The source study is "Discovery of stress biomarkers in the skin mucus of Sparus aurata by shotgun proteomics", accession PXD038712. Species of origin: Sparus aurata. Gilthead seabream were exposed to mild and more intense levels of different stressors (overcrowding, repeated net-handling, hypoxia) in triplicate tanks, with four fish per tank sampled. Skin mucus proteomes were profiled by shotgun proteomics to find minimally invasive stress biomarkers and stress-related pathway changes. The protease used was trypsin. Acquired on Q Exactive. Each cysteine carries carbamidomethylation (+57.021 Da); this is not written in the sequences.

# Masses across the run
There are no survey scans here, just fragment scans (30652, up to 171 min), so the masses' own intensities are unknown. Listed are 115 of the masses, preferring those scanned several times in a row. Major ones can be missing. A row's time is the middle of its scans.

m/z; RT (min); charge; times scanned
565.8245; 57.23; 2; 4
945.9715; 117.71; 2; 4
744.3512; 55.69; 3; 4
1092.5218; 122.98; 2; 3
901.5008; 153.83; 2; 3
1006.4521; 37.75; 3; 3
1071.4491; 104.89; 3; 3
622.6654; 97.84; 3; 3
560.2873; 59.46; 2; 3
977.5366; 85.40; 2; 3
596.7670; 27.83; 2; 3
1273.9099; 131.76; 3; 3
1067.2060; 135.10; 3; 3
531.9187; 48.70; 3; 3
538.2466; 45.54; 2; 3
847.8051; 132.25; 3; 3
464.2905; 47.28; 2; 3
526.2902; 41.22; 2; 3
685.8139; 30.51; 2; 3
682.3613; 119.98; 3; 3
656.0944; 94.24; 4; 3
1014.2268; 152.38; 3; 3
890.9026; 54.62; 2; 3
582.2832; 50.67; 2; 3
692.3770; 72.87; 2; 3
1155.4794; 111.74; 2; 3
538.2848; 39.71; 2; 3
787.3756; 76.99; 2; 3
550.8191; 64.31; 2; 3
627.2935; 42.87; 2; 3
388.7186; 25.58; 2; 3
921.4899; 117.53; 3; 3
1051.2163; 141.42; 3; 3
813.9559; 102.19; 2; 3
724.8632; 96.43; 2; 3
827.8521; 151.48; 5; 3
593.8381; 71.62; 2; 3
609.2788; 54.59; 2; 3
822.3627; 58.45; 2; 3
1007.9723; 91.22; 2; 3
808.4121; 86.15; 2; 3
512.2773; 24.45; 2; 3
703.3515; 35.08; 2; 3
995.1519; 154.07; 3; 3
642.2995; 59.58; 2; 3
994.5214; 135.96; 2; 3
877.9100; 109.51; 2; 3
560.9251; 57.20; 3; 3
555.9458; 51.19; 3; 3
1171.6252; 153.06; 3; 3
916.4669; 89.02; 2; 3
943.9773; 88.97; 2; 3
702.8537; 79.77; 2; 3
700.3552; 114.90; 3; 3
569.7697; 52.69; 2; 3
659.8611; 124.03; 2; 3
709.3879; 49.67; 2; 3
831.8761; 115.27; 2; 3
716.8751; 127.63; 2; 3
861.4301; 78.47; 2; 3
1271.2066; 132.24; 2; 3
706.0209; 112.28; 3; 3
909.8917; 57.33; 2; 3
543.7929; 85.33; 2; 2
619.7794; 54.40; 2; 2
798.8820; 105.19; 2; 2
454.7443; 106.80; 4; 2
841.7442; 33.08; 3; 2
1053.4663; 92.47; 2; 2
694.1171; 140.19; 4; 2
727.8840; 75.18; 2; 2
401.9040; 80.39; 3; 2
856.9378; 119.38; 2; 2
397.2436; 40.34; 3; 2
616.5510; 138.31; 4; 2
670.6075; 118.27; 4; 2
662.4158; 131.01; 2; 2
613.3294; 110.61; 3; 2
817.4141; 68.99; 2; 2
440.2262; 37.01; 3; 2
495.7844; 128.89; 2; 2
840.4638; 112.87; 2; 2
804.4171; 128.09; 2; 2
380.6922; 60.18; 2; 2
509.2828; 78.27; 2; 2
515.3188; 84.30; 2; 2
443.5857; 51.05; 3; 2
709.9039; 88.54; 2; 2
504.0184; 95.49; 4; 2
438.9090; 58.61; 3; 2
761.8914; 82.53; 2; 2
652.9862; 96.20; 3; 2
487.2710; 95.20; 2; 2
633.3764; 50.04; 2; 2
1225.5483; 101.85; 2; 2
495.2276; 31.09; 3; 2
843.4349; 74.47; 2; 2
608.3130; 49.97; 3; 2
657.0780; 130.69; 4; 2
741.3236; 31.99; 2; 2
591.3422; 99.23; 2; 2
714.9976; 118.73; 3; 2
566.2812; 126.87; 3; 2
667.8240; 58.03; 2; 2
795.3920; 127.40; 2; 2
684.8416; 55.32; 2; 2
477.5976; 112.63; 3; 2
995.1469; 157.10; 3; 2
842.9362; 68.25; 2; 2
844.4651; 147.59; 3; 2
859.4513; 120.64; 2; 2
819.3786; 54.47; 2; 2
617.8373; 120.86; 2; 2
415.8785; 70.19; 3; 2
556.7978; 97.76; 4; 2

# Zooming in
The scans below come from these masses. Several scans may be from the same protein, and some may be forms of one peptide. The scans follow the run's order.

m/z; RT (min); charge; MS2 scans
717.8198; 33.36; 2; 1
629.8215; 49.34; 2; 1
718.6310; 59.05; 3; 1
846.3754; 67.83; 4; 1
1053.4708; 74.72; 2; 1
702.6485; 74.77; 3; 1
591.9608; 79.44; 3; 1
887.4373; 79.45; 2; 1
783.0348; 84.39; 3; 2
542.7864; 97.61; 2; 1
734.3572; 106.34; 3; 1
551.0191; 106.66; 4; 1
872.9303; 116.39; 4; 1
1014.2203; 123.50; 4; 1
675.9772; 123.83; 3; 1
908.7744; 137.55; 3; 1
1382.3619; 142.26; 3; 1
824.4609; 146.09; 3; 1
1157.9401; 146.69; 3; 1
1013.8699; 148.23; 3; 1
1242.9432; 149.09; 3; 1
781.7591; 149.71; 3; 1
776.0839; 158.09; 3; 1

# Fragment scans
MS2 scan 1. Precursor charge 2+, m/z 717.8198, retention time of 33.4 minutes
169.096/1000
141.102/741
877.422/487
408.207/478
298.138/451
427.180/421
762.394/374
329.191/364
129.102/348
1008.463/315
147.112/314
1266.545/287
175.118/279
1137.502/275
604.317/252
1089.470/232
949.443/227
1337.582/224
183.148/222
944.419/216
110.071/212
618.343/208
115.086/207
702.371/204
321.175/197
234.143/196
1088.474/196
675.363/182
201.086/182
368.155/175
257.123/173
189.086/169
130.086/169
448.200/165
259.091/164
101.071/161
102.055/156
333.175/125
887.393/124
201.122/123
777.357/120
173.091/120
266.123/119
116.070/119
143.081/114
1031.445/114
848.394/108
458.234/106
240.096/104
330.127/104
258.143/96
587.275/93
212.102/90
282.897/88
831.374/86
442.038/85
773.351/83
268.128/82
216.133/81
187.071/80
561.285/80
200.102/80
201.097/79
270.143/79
Candidate: PAEEMDSGPISSSK (99%)
Peak assignments:
102.055: imm(E)
129.102: y1-H2O
130.086: y1-NH3
141.102: a2
147.112: y1
169.096: b2
173.091: int AE-CO
201.086: int AE
201.122: int IS
216.133: y2-H2O
234.143: y2
259.091: int EE
270.143: a3
298.138: b3
321.175: y3
330.127: int AEE
408.207: y4
427.180: b4
618.343: y6
675.363: y7
762.394: y8
877.422: y9
1008.463: y10
1137.502: y11
1266.545: y12
1337.582: y13

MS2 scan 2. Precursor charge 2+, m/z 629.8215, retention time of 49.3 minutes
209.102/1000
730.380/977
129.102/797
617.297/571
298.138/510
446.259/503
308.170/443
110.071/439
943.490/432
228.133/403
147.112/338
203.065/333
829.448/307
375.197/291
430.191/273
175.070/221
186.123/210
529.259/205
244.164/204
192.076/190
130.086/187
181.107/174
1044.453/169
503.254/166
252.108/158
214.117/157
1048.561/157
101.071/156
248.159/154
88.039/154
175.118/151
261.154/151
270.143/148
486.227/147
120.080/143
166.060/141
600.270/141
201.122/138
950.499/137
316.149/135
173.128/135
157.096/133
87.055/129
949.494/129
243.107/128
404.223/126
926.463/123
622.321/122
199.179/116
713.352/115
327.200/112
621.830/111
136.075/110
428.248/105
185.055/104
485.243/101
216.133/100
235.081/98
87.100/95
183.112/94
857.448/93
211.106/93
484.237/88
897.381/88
Candidate: DSLNVLNQNNK (99%)
Peak assignments:
87.055: imm(N)
88.039: a1
101.071: imm(Q)
129.102: y1-H2O
130.086: y1-NH3
147.112: y1
173.128: int SL-CO
175.070: a2
183.112: int SL-H2O
185.055: b2-H2O
186.123: int NV-CO
201.122: int SL
203.065: b2
214.117: int NV
228.133: int LN
243.107: int NQ
261.154: y2
298.138: b3-H2O
316.149: b3
327.200: int LNV
375.197: y3
430.191: b4
485.243: y4-H2O
486.227: y4-NH3
503.254: y4
529.259: b5
600.270: y5-NH3
617.297: y5
713.352: y6-NH3
730.380: y6
829.448: y7
926.463: y8-NH3
943.490: y8
Probably mixed in: AHVFQIDPTTK (2+), giving b2 209.102, y2 248.159, b3 308.170, y4 446.259, y8 949.494, y9 1048.561

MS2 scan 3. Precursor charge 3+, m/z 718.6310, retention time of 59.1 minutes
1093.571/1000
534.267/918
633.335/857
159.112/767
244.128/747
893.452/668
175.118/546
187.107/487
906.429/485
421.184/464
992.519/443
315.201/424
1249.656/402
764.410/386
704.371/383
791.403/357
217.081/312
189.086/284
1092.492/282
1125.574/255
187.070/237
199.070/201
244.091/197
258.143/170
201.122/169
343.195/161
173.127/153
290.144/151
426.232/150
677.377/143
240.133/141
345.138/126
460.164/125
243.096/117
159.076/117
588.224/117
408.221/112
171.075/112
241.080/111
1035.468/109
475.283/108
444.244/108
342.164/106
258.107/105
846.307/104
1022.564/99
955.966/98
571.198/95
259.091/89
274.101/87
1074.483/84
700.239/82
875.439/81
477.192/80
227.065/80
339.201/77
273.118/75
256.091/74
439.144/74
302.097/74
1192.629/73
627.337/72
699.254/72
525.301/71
Candidate: SEQDQEESEGEDSAVIMDR (99%)
Peak assignments:
159.076: int SA
175.118: y1
187.070: int EG
189.086: a2
199.070: b2-H2O
217.081: b2
240.133: int SAV-H2O
241.080: int EE-H2O
244.091: int QD
256.091: int SEG-H2O
258.107: int EQ
258.143: int SAV
259.091: int EE
273.118: y2-NH3
274.101: int SEG
290.144: y2
302.097: int GED
345.138: b3
421.184: y3
460.164: b4
534.267: y4
571.198: b5-NH3
588.224: b5
633.335: y5
699.254: b6-H2O
700.239: b6-NH3
704.371: y6
791.403: y7
846.307: b7
906.429: y8
1035.468: y9
1074.483: y10-H2O
1092.492: y10

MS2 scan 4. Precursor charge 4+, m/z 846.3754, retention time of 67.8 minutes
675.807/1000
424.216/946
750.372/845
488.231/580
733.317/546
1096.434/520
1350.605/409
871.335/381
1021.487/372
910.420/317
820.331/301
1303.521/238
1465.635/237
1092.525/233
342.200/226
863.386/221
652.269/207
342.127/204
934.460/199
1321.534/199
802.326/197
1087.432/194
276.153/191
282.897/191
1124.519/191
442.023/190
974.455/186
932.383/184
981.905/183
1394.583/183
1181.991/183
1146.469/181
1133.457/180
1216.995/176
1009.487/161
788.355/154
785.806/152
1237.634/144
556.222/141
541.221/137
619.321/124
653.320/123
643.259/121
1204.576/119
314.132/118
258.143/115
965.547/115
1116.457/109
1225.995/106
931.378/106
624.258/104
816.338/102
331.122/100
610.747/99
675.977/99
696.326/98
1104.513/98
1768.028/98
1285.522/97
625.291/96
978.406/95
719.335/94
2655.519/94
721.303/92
Candidate: EFHHGPDPTDSTPGQEETGGDVASSPPGSSFQK (90%)
Peak assignments:
258.143: y2-NH3
314.132: int DPT
331.122: int TGGD
424.216: y8(2+)
541.221: int PGQEE
610.747: b11(2+)
652.269: b12-H2O(2+)
653.320: y6
750.372: y7
820.331: b7
931.378: b17(2+)
934.460: y9
981.905: b18(2+)
1021.487: y10
1087.432: b21-H2O(2+)
1092.525: y11
1096.434: b21(2+)
1133.457: b10
1303.521: b12-H2O
1321.534: b12
Probably mixed in: LLDPEDVDVAHPDEK (2+), giving y2 276.153, b3 342.200, y4 488.231, y5 625.291, y6 696.326, y8 910.420, y9 1009.487, y10 1124.519, b11 1204.576, y12 1350.605, y13 1465.635

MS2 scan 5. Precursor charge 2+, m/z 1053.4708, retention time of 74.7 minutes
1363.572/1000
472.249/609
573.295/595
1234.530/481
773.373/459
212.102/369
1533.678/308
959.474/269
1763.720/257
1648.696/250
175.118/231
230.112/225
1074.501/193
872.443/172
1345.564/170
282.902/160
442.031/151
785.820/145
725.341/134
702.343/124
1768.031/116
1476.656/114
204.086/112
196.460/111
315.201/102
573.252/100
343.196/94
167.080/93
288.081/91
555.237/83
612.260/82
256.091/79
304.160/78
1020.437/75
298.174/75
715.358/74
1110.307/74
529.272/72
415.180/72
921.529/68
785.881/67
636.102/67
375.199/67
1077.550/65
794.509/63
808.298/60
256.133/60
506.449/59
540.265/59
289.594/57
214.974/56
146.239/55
Candidate: GTALDDGIECDSVAETPAER (99%)
Peak assignments:
175.118: y1
212.102: b3-H2O
230.112: b3
288.081: int DDG
304.160: y2
315.201: a4
343.196: b4
375.199: y3
415.180: int ALDD
472.249: y4
555.237: b6-H2O
573.252: b6
573.295: y5
612.260: b7-H2O
702.343: y6
725.341: b8-H2O
773.373: y7
872.443: y8
959.474: y9
1074.501: y10
1234.530: y11
1345.564: y12-H2O
1363.572: y12
1476.656: y13
1533.678: y14
1648.696: y15
1763.720: y16

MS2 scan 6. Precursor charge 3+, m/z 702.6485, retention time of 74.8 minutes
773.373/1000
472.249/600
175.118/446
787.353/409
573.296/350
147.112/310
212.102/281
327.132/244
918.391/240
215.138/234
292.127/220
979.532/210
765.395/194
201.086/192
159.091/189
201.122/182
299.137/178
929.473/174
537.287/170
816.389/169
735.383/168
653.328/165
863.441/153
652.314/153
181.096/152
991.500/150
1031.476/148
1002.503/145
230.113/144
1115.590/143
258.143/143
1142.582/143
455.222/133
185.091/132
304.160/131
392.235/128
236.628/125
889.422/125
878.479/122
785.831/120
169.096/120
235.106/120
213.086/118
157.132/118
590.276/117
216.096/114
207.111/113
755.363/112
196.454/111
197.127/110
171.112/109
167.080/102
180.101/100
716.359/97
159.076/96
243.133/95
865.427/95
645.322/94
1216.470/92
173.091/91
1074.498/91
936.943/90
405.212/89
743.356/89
The same neutral mass as scan 5, in a different charge state and at about the same time. Recurring here: scan 5's b3, y1, y2, y4, y5, y7 and y10.
Candidate: GTALDDGIECDSVAETPAER (90%)
Peak assignments:
159.076: b2
175.118: y1
212.102: b3-H2O
230.113: b3
236.628: y4(2+)
258.143: int SVA
304.160: y2
455.222: y4-NH3
472.249: y4
573.296: y5
743.356: b8
755.363: y7-H2O
773.373: y7
1074.498: y10
1216.470: b12-H2O

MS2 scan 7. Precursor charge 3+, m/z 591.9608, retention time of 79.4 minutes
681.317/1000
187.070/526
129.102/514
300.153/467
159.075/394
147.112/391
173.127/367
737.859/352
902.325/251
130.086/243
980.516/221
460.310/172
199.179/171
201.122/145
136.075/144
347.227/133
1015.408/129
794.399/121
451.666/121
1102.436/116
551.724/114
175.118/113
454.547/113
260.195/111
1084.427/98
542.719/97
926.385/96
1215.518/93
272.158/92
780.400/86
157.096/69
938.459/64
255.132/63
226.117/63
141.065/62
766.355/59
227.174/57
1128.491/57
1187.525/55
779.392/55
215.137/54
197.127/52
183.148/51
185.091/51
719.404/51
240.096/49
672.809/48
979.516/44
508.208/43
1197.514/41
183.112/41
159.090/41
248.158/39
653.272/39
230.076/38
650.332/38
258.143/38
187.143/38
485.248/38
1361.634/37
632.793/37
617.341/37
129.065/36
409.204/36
Candidate: DALLPCDREEDISIK (99%)
Peak assignments:
129.102: y1-H2O
130.086: y1-NH3
147.112: y1
159.075: a2
173.127: int IS-CO
183.112: int IS-H2O
187.070: b2
199.179: int LL-CO
201.122: int IS
227.174: int LL
260.195: y2
272.158: a3
300.153: b3
347.227: y3
460.310: y4
632.793: y10(2+)
672.809: y11-NH3(2+)
681.317: y11(2+)
737.859: y12(2+)
794.399: y13(2+)
1361.634: y11

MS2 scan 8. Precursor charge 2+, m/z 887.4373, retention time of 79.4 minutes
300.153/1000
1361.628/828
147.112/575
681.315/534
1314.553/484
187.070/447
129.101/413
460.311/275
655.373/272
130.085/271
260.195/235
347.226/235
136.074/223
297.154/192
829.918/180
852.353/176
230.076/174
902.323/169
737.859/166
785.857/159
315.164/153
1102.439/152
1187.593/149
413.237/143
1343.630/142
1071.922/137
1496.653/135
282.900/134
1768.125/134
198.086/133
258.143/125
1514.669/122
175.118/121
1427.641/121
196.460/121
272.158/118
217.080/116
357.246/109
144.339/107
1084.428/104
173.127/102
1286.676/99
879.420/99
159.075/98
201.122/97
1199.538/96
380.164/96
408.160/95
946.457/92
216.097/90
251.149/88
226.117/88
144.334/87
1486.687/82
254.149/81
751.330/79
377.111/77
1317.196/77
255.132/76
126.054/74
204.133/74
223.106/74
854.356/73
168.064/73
The same neutral mass as scan 7, in a different charge state and at about the same time. Shared peaks include that scan's b3, y1, y2, y3, y4, y11, y11(2+) and y12(2+).
Candidate: DALLPCDREEDISIK (99%)
Peak assignments:
129.101: y1-H2O
130.085: y1-NH3
147.112: y1
159.075: a2
173.127: int IS-CO
187.070: b2
201.122: int IS
260.195: y2
272.158: a3
300.153: b3
347.226: y3
413.237: b4
460.311: y4
681.315: y11(2+)
737.859: y12(2+)
829.918: y14(2+)
1199.538: b10
1314.553: b11
1361.628: y11
1427.641: b12
1496.653: b13-H2O
1514.669: b13

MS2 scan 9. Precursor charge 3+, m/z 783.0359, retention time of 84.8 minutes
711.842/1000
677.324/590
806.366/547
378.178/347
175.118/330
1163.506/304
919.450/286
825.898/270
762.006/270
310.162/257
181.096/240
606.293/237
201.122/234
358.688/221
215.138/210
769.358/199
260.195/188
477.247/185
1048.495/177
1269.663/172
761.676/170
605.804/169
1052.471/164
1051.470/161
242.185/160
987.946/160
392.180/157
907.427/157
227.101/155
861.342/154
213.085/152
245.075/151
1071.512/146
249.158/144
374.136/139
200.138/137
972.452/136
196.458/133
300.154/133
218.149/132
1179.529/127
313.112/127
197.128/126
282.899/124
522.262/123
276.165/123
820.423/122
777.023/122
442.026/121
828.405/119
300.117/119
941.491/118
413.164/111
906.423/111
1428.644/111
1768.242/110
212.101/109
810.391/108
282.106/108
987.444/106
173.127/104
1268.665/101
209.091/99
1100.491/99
Candidate: IKSPDEASIDQDELEAEVCAK (99%)
Peak assignments:
200.138: y2-H2O
201.122: y2-NH3
218.149: y2
242.185: b2
282.106: int SPD-H2O
300.117: int SPD
300.154: int AEV
378.178: y3
413.164: int PDEA
477.247: y4
606.293: y5
677.324: y6
777.023: precursor-H2O(3+)
806.366: y7
810.391: b8-H2O
828.405: b8
919.450: y8
941.491: b9
1048.495: y9
1428.644: b13

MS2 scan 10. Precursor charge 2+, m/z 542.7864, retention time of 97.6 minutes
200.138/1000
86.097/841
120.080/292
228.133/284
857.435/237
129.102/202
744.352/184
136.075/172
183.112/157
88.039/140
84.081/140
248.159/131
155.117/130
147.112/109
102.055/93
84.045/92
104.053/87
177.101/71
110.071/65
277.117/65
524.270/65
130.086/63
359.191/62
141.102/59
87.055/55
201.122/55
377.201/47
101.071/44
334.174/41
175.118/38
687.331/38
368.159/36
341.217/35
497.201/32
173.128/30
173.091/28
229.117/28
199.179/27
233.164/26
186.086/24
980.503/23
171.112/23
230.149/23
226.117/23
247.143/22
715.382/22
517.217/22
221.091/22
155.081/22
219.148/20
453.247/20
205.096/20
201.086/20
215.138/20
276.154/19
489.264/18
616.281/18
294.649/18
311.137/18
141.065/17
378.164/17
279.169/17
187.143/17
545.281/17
Candidate: NIIGYFETK (99%)
Peak assignments:
84.045: imm(E-H2O)
84.081: imm(K-NH3)
86.097: imm(L/I)
87.055: a1
102.055: imm(E)
120.080: imm(F)
129.102: y1-H2O
130.086: y1-NH3
136.075: imm(Y)
147.112: y1
171.112: int IG
200.138: a2
221.091: int GY
228.133: b2
230.149: y2-H2O
248.159: y2
277.117: int FE
311.137: int YF
334.174: int IGY
341.217: b3
359.191: y3-H2O
368.159: int GYF
377.201: y3
378.164: int FET
497.201: int GYFE
524.270: y4
687.331: y5
744.352: y6
857.435: y7

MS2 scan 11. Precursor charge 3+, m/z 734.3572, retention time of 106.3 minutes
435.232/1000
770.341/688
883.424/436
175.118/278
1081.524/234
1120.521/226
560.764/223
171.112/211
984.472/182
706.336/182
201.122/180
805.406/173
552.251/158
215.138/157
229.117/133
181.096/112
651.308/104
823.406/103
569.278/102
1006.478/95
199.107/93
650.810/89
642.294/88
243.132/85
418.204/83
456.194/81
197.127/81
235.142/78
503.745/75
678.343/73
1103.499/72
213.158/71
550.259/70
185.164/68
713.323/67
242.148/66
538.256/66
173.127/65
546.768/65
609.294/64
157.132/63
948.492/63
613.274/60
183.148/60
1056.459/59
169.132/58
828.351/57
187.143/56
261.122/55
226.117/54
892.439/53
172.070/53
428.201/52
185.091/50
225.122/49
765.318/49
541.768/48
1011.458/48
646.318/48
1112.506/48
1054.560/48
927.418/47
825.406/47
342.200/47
Candidate: GNFHLHVSNNPTLGYDPYR (99%)
Peak assignments:
171.112: int LG
172.070: b2
175.118: y1
181.096: int PT-H2O
187.143: int TL-CO
197.127: int TL-H2O
199.107: int PT
215.138: int TL
261.122: int PY
418.204: y3-NH3
428.201: a4
435.232: y3
456.194: b4
503.745: b9(2+)
550.259: y4
552.251: b5-NH3
560.764: b10(2+)
569.278: b5
609.294: b11(2+)
650.810: b12-H2O(2+)
651.308: b12-H2O(2+) M+1
678.343: a6
706.336: b6
713.323: y5
770.341: y6
805.406: b7
883.424: y7
892.439: b8
984.472: y8
1006.478: b9
1081.524: y9
1103.499: b10-NH3
1120.521: b10

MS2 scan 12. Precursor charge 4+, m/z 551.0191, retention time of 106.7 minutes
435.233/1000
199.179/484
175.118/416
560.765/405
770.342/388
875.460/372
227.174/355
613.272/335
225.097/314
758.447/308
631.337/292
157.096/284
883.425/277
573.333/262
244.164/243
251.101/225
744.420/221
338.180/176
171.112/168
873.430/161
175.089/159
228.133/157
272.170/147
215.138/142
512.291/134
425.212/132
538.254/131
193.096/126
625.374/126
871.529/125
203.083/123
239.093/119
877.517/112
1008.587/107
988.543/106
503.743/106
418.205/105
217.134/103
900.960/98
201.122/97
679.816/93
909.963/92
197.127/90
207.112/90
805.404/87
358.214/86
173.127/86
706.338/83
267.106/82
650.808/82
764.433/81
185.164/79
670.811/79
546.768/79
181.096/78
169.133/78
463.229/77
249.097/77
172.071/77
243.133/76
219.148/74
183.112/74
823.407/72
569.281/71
Same neutral mass as scan 11, at another charge and at about the same time. Recurring here: scan 11's b6, b7, b9(2+), b10(2+), y1, y3, y6 and y7.
Candidate: GNFHLHVSNNPTLGYDPYR (99%)
Peak assignments:
172.071: b2
175.118: y1
338.180: y2
418.205: y3-NH3
435.233: y3
503.743: b9(2+)
560.765: b10(2+)
569.281: b5
650.808: b12-H2O(2+)
706.338: b6
770.342: y6
805.404: b7
873.430: y15(2+)
883.425: y7

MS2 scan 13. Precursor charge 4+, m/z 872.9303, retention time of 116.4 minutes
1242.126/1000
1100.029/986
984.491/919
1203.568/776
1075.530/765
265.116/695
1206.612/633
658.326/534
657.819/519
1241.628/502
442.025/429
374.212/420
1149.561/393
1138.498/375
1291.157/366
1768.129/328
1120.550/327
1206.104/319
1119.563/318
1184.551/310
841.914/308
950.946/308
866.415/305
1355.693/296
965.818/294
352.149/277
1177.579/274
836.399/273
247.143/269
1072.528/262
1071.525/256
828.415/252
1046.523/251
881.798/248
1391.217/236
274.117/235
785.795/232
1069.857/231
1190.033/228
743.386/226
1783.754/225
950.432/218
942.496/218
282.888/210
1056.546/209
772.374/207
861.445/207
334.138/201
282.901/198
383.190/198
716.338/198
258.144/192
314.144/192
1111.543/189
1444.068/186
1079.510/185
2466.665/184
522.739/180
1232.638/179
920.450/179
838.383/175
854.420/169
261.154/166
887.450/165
Candidate: TYSWGNAQVALVGNKLDLEDDRQVPTEDAQR (90%)
Peak assignments:
265.116: b2
314.144: int NAQ
334.138: b3-H2O
352.149: b3
374.212: y3
657.819: y11(2+)
658.326: y11(2+) M+1
836.399: y14(2+)
984.491: y27(3+)
1046.523: y28(3+)
1071.525: y18(2+)
1075.530: y29(3+)
1079.510: b20-NH3(2+)
1100.029: y19(2+)
1149.561: y20(2+)
1206.104: y21(2+)
1206.612: y21(2+) M+1
1241.628: y22(2+)
1242.126: y22(2+) M+1
1291.157: y23(2+)

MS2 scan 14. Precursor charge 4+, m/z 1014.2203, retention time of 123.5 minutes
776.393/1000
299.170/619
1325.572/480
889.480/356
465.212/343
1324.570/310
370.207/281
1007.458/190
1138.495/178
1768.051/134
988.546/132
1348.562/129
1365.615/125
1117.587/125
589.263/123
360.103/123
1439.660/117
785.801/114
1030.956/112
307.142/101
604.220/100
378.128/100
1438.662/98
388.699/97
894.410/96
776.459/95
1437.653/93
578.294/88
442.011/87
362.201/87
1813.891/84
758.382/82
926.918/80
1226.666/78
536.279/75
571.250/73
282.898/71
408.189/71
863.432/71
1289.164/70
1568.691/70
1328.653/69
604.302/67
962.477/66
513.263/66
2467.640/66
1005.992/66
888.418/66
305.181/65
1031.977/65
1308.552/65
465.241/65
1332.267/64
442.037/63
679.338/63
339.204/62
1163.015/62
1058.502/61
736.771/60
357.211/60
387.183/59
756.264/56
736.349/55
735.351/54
Candidate: ANIAPAPAQAPAHPTSTTPEFDDEFDDEEVLPTIGTCK via the M+1 peak (90%)
Peak assignments:
299.170: b3
307.142: y2
360.103: int DDE
370.207: b4
378.128: int FDD
388.699: y7(2+)
408.189: y3
465.212: y4
465.241: int PAPAQ
536.279: int PAPAQA
578.294: y5
604.220: int PEFDD
679.338: y6
758.382: y7-H2O
776.393: y7
889.480: y8
962.477: b20(2+)
988.546: y9
1117.587: y10
Probably mixed in: LASDAMIWMNSAMNQQSK (2+), giving y3 362.201, b4 387.183, b6 589.263, y5 604.302, b8 888.418, y9 1007.458, y10 1138.495, y11 1324.570, y12 1437.653, y13 1568.691

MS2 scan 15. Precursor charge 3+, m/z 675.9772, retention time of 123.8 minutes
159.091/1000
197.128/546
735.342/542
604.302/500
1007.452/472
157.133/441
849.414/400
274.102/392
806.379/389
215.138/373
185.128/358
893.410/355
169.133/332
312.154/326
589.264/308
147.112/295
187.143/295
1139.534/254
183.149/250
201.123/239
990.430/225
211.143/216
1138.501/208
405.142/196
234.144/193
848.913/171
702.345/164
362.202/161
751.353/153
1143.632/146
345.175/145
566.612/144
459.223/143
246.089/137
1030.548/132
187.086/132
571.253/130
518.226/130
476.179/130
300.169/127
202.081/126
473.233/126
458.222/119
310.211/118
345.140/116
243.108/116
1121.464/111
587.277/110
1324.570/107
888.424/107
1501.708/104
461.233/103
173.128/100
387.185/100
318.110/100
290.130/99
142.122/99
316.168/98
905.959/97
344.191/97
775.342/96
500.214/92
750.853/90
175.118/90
Candidate: LASDAMIWMNSAMNQQSK (99%)
Peak assignments:
147.112: y1
157.133: a2
159.091: imm(W)
185.128: b2
202.081: int NS
234.144: y2
243.108: int NQ
246.089: int MN
274.102: int ASD
300.169: int IW
316.168: int AMI
318.110: int DAM
344.191: y3-H2O
345.140: int ASDA
345.175: y3-NH3
362.202: y3
387.185: b4
405.142: int SDAM
458.222: b5
473.233: y4-NH3
571.253: b6-H2O
587.277: y5-NH3
589.264: b6
604.302: y5
702.345: b7
735.342: y6
806.379: y7
888.424: b8
893.410: y8
990.430: y9-NH3
1007.452: y9
1121.464: y10-NH3
1138.501: y10
1324.570: y11

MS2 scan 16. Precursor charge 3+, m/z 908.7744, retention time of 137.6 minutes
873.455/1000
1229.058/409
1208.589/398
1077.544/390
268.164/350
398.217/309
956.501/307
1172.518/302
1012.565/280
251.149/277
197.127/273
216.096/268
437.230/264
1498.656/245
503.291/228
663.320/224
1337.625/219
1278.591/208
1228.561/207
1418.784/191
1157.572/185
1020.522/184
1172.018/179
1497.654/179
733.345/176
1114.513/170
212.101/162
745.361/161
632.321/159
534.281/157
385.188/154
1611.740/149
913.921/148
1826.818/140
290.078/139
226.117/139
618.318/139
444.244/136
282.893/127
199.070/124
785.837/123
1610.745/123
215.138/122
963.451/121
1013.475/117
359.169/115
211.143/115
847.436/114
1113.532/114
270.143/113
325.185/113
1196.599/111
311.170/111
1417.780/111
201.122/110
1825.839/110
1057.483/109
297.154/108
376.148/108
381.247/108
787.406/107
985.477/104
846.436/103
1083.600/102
Candidate: unidentified

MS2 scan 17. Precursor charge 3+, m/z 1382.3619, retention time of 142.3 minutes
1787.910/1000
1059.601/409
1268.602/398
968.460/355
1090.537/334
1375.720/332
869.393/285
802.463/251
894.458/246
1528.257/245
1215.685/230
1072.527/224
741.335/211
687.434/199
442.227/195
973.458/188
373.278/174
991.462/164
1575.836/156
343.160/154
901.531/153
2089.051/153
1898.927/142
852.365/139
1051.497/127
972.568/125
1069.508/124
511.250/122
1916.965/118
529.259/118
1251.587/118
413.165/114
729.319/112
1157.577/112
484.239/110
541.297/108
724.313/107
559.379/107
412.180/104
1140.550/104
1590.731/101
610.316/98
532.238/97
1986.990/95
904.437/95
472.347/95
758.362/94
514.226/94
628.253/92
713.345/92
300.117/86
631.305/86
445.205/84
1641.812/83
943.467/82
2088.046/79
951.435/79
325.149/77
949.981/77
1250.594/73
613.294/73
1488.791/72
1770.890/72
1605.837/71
Candidate: VSVEFSPSSAVPGEETNLQVTAQPDSLCGVSAVDQSVLIK (90%)
Peak assignments:
300.117: int PDS
343.160: int VDQ
373.278: y3
412.180: int AQPD
413.165: int PGEE
442.227: int PSSAV
472.347: y4
559.379: y5
628.253: int PGEETN
631.305: b6-H2O
687.434: y6
802.463: y7
894.458: y17(2+)
901.531: y8
949.981: y18-NH3(2+)
972.568: y9
973.458: b10-H2O
991.462: b10
1059.601: y10
1072.527: b11-H2O
1090.537: b11
1215.685: y12
1375.720: y13
1488.791: y14
1528.257: y29(2+)
1575.836: y15
1770.890: y17-NH3
1787.910: y17
1898.927: y18-NH3
1986.990: y19
2088.046: y20
2089.051: y20 M+1

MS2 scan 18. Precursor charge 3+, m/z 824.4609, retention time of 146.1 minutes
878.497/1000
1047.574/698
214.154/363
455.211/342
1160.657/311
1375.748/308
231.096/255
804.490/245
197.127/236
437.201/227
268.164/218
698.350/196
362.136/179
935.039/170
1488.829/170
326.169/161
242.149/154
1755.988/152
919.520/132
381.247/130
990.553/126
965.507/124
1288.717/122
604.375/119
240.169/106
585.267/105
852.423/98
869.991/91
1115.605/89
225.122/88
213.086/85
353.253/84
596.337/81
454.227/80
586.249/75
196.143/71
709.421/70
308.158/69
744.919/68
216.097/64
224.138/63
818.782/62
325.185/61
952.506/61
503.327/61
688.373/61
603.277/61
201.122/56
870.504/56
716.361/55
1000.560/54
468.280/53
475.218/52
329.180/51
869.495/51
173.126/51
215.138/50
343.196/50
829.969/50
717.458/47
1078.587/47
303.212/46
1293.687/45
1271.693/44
Candidate: QLTEMLPGILSQLGADSLTSLRK (90%)
Peak assignments:
173.126: int LS-CO
197.127: int LT-H2O
201.122: int LS
213.086: int TE-H2O
214.154: a2
215.138: int LT
216.097: int SQ
224.138: b2-H2O
225.122: b2-NH3
231.096: int TE
242.149: b2
268.164: int LPG
303.212: y2
325.185: b3-H2O
326.169: b3-NH3
329.180: int LSQ
343.196: b3
362.136: int TEM
381.247: int LPGI
454.227: b4-H2O
455.211: b4-NH3
468.280: int PGILS
475.218: int LTEM
503.327: y4
585.267: b5-H2O
586.249: b5-NH3
596.337: int PGILSQ
603.277: b5
604.375: y5
688.373: y13(2+)
698.350: b6-H2O
716.361: b6
717.458: y6
744.919: y14(2+)
804.490: y7
818.782: precursor-NH3(3+)
829.969: y16(2+)
852.423: b8-H2O
869.495: y17-H2O(2+)
869.991: y17-NH3(2+)
878.497: y17(2+)
919.520: y8
935.039: y18(2+)
965.507: b9-H2O
990.553: y9
1000.560: y19(2+)
1047.574: y10
1078.587: b10-H2O
1115.605: y21(2+)
1160.657: y11
1271.693: y12-NH3
1288.717: y12
1293.687: b12-H2O
1375.748: y13
1488.829: y14
1755.988: y17

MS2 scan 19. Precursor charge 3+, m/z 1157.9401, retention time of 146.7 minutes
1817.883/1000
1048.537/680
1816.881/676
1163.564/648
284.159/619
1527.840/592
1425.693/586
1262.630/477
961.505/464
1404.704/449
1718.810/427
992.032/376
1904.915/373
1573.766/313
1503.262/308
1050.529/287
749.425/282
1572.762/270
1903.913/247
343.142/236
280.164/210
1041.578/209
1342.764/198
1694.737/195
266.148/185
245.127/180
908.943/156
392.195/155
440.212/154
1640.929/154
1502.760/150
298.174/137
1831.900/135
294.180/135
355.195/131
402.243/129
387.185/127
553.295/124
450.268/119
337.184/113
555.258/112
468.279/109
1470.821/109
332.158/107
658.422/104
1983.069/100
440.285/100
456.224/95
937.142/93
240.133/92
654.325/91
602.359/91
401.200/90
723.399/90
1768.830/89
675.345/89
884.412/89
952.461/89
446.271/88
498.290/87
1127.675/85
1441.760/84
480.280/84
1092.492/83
Candidate: VSAEIAPDVQIVAYAILPSETVIAHSADFSTEK (60%)
Peak assignments:
240.133: b3-H2O
387.185: b4
553.295: b6-H2O
1092.492: y10
1718.810: y16
1831.900: y17

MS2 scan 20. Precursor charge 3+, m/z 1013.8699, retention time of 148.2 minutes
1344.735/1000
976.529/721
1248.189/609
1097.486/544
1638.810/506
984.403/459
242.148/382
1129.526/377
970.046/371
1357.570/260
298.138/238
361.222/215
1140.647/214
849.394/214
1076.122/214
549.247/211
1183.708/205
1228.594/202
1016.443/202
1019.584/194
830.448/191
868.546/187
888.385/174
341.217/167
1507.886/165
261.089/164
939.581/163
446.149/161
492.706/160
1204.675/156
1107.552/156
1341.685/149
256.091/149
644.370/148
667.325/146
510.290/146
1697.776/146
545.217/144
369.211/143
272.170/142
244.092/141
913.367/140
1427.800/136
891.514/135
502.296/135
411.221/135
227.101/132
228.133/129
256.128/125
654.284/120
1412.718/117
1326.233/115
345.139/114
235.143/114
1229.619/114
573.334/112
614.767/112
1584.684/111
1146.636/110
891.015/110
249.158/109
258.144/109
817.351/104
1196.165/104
Candidate: DSADGVSQELVSAGLVDGRDLVIVAANLQK (90%)
Peak assignments:
242.148: int AGL
244.092: int ADG
256.091: b3-H2O
258.144: y2-NH3
341.217: int AGLV
345.139: int SQE
446.149: b5
502.296: y4
545.217: b6
573.334: y5
644.370: y6
891.015: y17(2+)
891.514: y17(2+) M+1
970.046: y19(2+)
1019.584: y20(2+)
1076.122: y21(2+)
1140.647: y22(2+)
1183.708: y11
1196.165: y23-NH3(2+)
1204.675: y23(2+)
1248.189: y24(2+)
1326.233: y26(2+)
Probably mixed in: HLEGMSEEAIMELNLPTGIPIVYELDK (3+), giving y5 667.325, b8 913.367, y8 976.529, b9 984.403, b10 1097.486, y10 1146.636, y12 1344.735, b12 1357.570, b15 1697.776

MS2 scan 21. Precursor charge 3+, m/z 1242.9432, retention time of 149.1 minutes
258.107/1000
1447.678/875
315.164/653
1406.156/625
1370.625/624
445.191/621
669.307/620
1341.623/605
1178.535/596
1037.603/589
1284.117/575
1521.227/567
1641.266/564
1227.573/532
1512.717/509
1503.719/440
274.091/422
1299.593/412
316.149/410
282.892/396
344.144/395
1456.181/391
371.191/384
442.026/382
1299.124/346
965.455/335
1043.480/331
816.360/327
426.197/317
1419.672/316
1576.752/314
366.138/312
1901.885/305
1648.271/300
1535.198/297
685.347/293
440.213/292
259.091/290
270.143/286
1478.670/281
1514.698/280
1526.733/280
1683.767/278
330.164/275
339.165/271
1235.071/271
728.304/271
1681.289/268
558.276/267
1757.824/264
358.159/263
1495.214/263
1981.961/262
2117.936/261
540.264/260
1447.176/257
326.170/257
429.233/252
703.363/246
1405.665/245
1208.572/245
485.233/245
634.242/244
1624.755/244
Candidate: TIDDLEENLSTAKEENVGMHQVLDQTLQELNSL (90%)
Peak assignments:
258.107: int QE
259.091: int EE
315.164: y3-H2O
316.149: y3-NH3
330.164: b3
344.144: int IDD
358.159: int DLE
371.191: int LQE
429.233: y4-NH3
445.191: b4
485.233: int QELN
540.264: b5-H2O
558.276: b5
669.307: b6-H2O
685.347: y6-H2O
703.363: y6
816.360: b7
1043.480: b9
1227.573: b22(2+)
1284.117: b23(2+)
1299.124: y23(2+)
1341.623: b24(2+)
1405.665: b25(2+)
1406.156: b25(2+) M+1
1447.176: b26-H2O(2+)
1447.678: b26-NH3(2+)
1456.181: b26(2+)
1503.719: b27-H2O(2+)
1512.717: b27(2+)
1576.752: b28(2+)
1641.266: b29(2+)
1901.885: b17

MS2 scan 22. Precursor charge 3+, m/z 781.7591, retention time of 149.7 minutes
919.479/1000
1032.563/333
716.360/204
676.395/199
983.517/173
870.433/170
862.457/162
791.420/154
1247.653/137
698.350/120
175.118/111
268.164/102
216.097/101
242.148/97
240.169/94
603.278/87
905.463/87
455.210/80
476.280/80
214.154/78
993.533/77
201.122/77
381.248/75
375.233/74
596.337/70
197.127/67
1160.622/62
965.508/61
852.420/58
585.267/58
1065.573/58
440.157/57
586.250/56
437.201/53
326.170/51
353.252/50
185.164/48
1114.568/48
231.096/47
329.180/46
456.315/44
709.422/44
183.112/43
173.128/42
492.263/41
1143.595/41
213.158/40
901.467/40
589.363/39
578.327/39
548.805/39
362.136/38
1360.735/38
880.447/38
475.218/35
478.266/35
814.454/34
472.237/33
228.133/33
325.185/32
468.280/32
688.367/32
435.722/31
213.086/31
Against scan 18, this peptide measures about 128.11 Da lighter. The peaks in common include scan 18's b2, b5 and b6. Moved by the same mass: scan 18's y5 to 476.280 (y4 here), y6 to 589.363 (y5 here), y7 to 676.395 (y6 here), y8 to 791.420 (y7 here), y9 to 862.457 (y8 here).
Candidate: QLTEMLPGILSQLGADSLTSLR (99%)
Peak assignments:
173.128: int LS-CO
175.118: y1
183.112: int LS-H2O
201.122: int LS
213.086: int TE-H2O
214.154: a2
216.097: int SQ
231.096: int TE
242.148: b2
268.164: int LPG
325.185: b3-H2O
326.170: b3-NH3
329.180: int LSQ
362.136: int TEM
375.233: y3
381.248: int LPGI
455.210: b4-NH3
468.280: int PGILS
472.237: b4
475.218: int LTEM
476.280: y4
585.267: b5-H2O
586.250: b5-NH3
589.363: y5
596.337: int PGILSQ
603.278: b5
676.395: y6
688.367: a6
698.350: b6-H2O
716.360: b6
791.420: y7
814.454: y16(2+)
852.420: b8-H2O
862.457: y8
870.433: b8
901.467: y9-H2O
919.479: y9
965.508: b9-H2O
983.517: b9
1032.563: y10
1143.595: y11-NH3
1160.622: y11
1247.653: y12
1360.735: y13

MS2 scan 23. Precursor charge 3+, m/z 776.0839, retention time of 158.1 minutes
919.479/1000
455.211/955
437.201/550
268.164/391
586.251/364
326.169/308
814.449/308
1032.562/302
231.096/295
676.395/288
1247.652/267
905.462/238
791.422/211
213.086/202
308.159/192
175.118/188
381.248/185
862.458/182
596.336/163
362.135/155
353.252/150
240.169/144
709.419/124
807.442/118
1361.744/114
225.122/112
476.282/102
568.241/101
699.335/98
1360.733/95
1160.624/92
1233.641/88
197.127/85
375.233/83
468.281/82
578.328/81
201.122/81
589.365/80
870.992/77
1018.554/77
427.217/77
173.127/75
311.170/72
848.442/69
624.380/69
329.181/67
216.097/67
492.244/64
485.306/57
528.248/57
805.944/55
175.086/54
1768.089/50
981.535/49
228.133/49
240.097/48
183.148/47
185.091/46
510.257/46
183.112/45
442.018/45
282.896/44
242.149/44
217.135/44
Against scan 22, this peptide measures about 17.03 Da lighter. Recurring here: that scan's y7, y8, y9, y10, y11, y12, y13 and y16(2+). Shifted by that mass: that scan's b2 to 225.122, b4 to 455.211, b5 to 586.251, b6 to 699.335.
Candidate: (-17.03)-QLTEMLPGILSQLGADSLTSLR (99%)
Peak assignments:
173.127: int LS-CO
175.118: y1
183.112: int LS-H2O
197.127: a2
201.122: int LS
213.086: int TE-H2O
216.097: int SQ
225.122: b2
231.096: int TE
242.149: int QL
268.164: int LPG
308.159: b3-H2O
311.170: int LSQ-H2O
326.169: b3
329.181: int LSQ
362.135: int TEM
375.233: y3
381.248: int LPGI
427.217: a4
437.201: b4-H2O
455.211: b4
468.281: int PGILS
476.282: y4
568.241: b5-H2O
586.251: b5
589.365: y5
596.336: int PGILSQ
676.395: y6
699.335: b6
791.422: y7
805.944: y16-NH3(2+)
814.449: y16(2+)
862.458: y8
870.992: y17(2+)
919.479: y9
1032.562: y10
1160.624: y11
1247.652: y12
1360.733: y13
1361.744: y13 M+1

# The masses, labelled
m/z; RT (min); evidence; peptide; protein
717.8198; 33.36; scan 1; PAEEMDSGPISSSK; CASP3
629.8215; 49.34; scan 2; DSLNVLNQNNK; PFDN5
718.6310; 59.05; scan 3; SEQDQEESEGEDSAVIMDR; EIF3C
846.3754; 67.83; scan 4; EFHHGPDPTDSTPGQEETGGDVASSPPGSSFQK; ERP44
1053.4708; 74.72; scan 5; GTALDDGIECDSVAETPAER; CASP3
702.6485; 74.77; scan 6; GTALDDGIECDSVAETPAER; CASP3
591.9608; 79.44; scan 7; DALLPCDREEDISIK; a variant or close relative of Alpha-2-macroglobulin bait region domain-containing protein (A0A671UBV1)
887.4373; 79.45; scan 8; DALLPCDREEDISIK; a variant or close relative of Alpha-2-macroglobulin bait region domain-containing protein (A0A671UBV1)
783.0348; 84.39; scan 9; IKSPDEASIDQDELEAEVCAK; Alpha-2-macroglobulin bait region domain-containing protein (A0A671UBV1)
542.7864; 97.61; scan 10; NIIGYFETK; ERP44
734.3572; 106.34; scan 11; GNFHLHVSNNPTLGYDPYR; Alpha-2-macroglobulin bait region domain-containing protein (A0A671UBV1)
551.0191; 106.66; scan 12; GNFHLHVSNNPTLGYDPYR; Alpha-2-macroglobulin bait region domain-containing protein (A0A671UBV1)
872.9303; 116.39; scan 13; TYSWGNAQVALVGNKLDLEDDRQVPTEDAQR; small monomeric GTPase (A0A671U4D7)
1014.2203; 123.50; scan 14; ANIAPAPAQAPAHPTSTTPEFDDEFDDEEVLPTIGTCK via the M+1 peak; -
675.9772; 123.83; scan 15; LASDAMIWMNSAMNQQSK; HSPA4
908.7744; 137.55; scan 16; not assigned; -
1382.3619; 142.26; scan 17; VSVEFSPSSAVPGEETNLQVTAQPDSLCGVSAVDQSVLIK; Alpha-2-macroglobulin bait region domain-containing protein (A0A671UBV1)
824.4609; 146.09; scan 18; QLTEMLPGILSQLGADSLTSLRK; a variant or close relative of btf3l4
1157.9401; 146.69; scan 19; VSAEIAPDVQIVAYAILPSETVIAHSADFSTEK (uncertain); a variant or close relative of Alpha-2-macroglobulin bait region domain-containing protein (A0A671UBV1), if the peptide is right
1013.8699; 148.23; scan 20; DSADGVSQELVSAGLVDGRDLVIVAANLQK; oxsr1
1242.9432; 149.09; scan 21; TIDDLEENLSTAKEENVGMHQVLDQTLQELNSL; tpm4b
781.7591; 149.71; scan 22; QLTEMLPGILSQLGADSLTSLR; a variant or close relative of btf3l4
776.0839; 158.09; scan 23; (-17.03)-QLTEMLPGILSQLGADSLTSLR; a variant or close relative of btf3l4

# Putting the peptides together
- Scans 1, 5 and 6: 2 peptides of Caspase-3 (CASP3, A0A671VEE6). These scans cover residues 30-43 and 180-199 of its 290 residues.
- Scans 4 and 10: 2 peptides of Endoplasmic reticulum protein 44 (ERP44, A0A671UG09). These scans cover residues 163-171 and 360-392 of its 410 residues.
- Scans 7, 8, 9, 11, 12 and 17: 4 peptides of Alpha-2-macroglobulin bait region domain-containing protein (LOC115568978, A0A671UBV1) or of its close relatives. Scan 19 may belong here too.
- Scans 18, 22 and 23: 2 peptides of Transcription factor BTF3 (btf3l4, A0A671V1W6) or of its close relatives.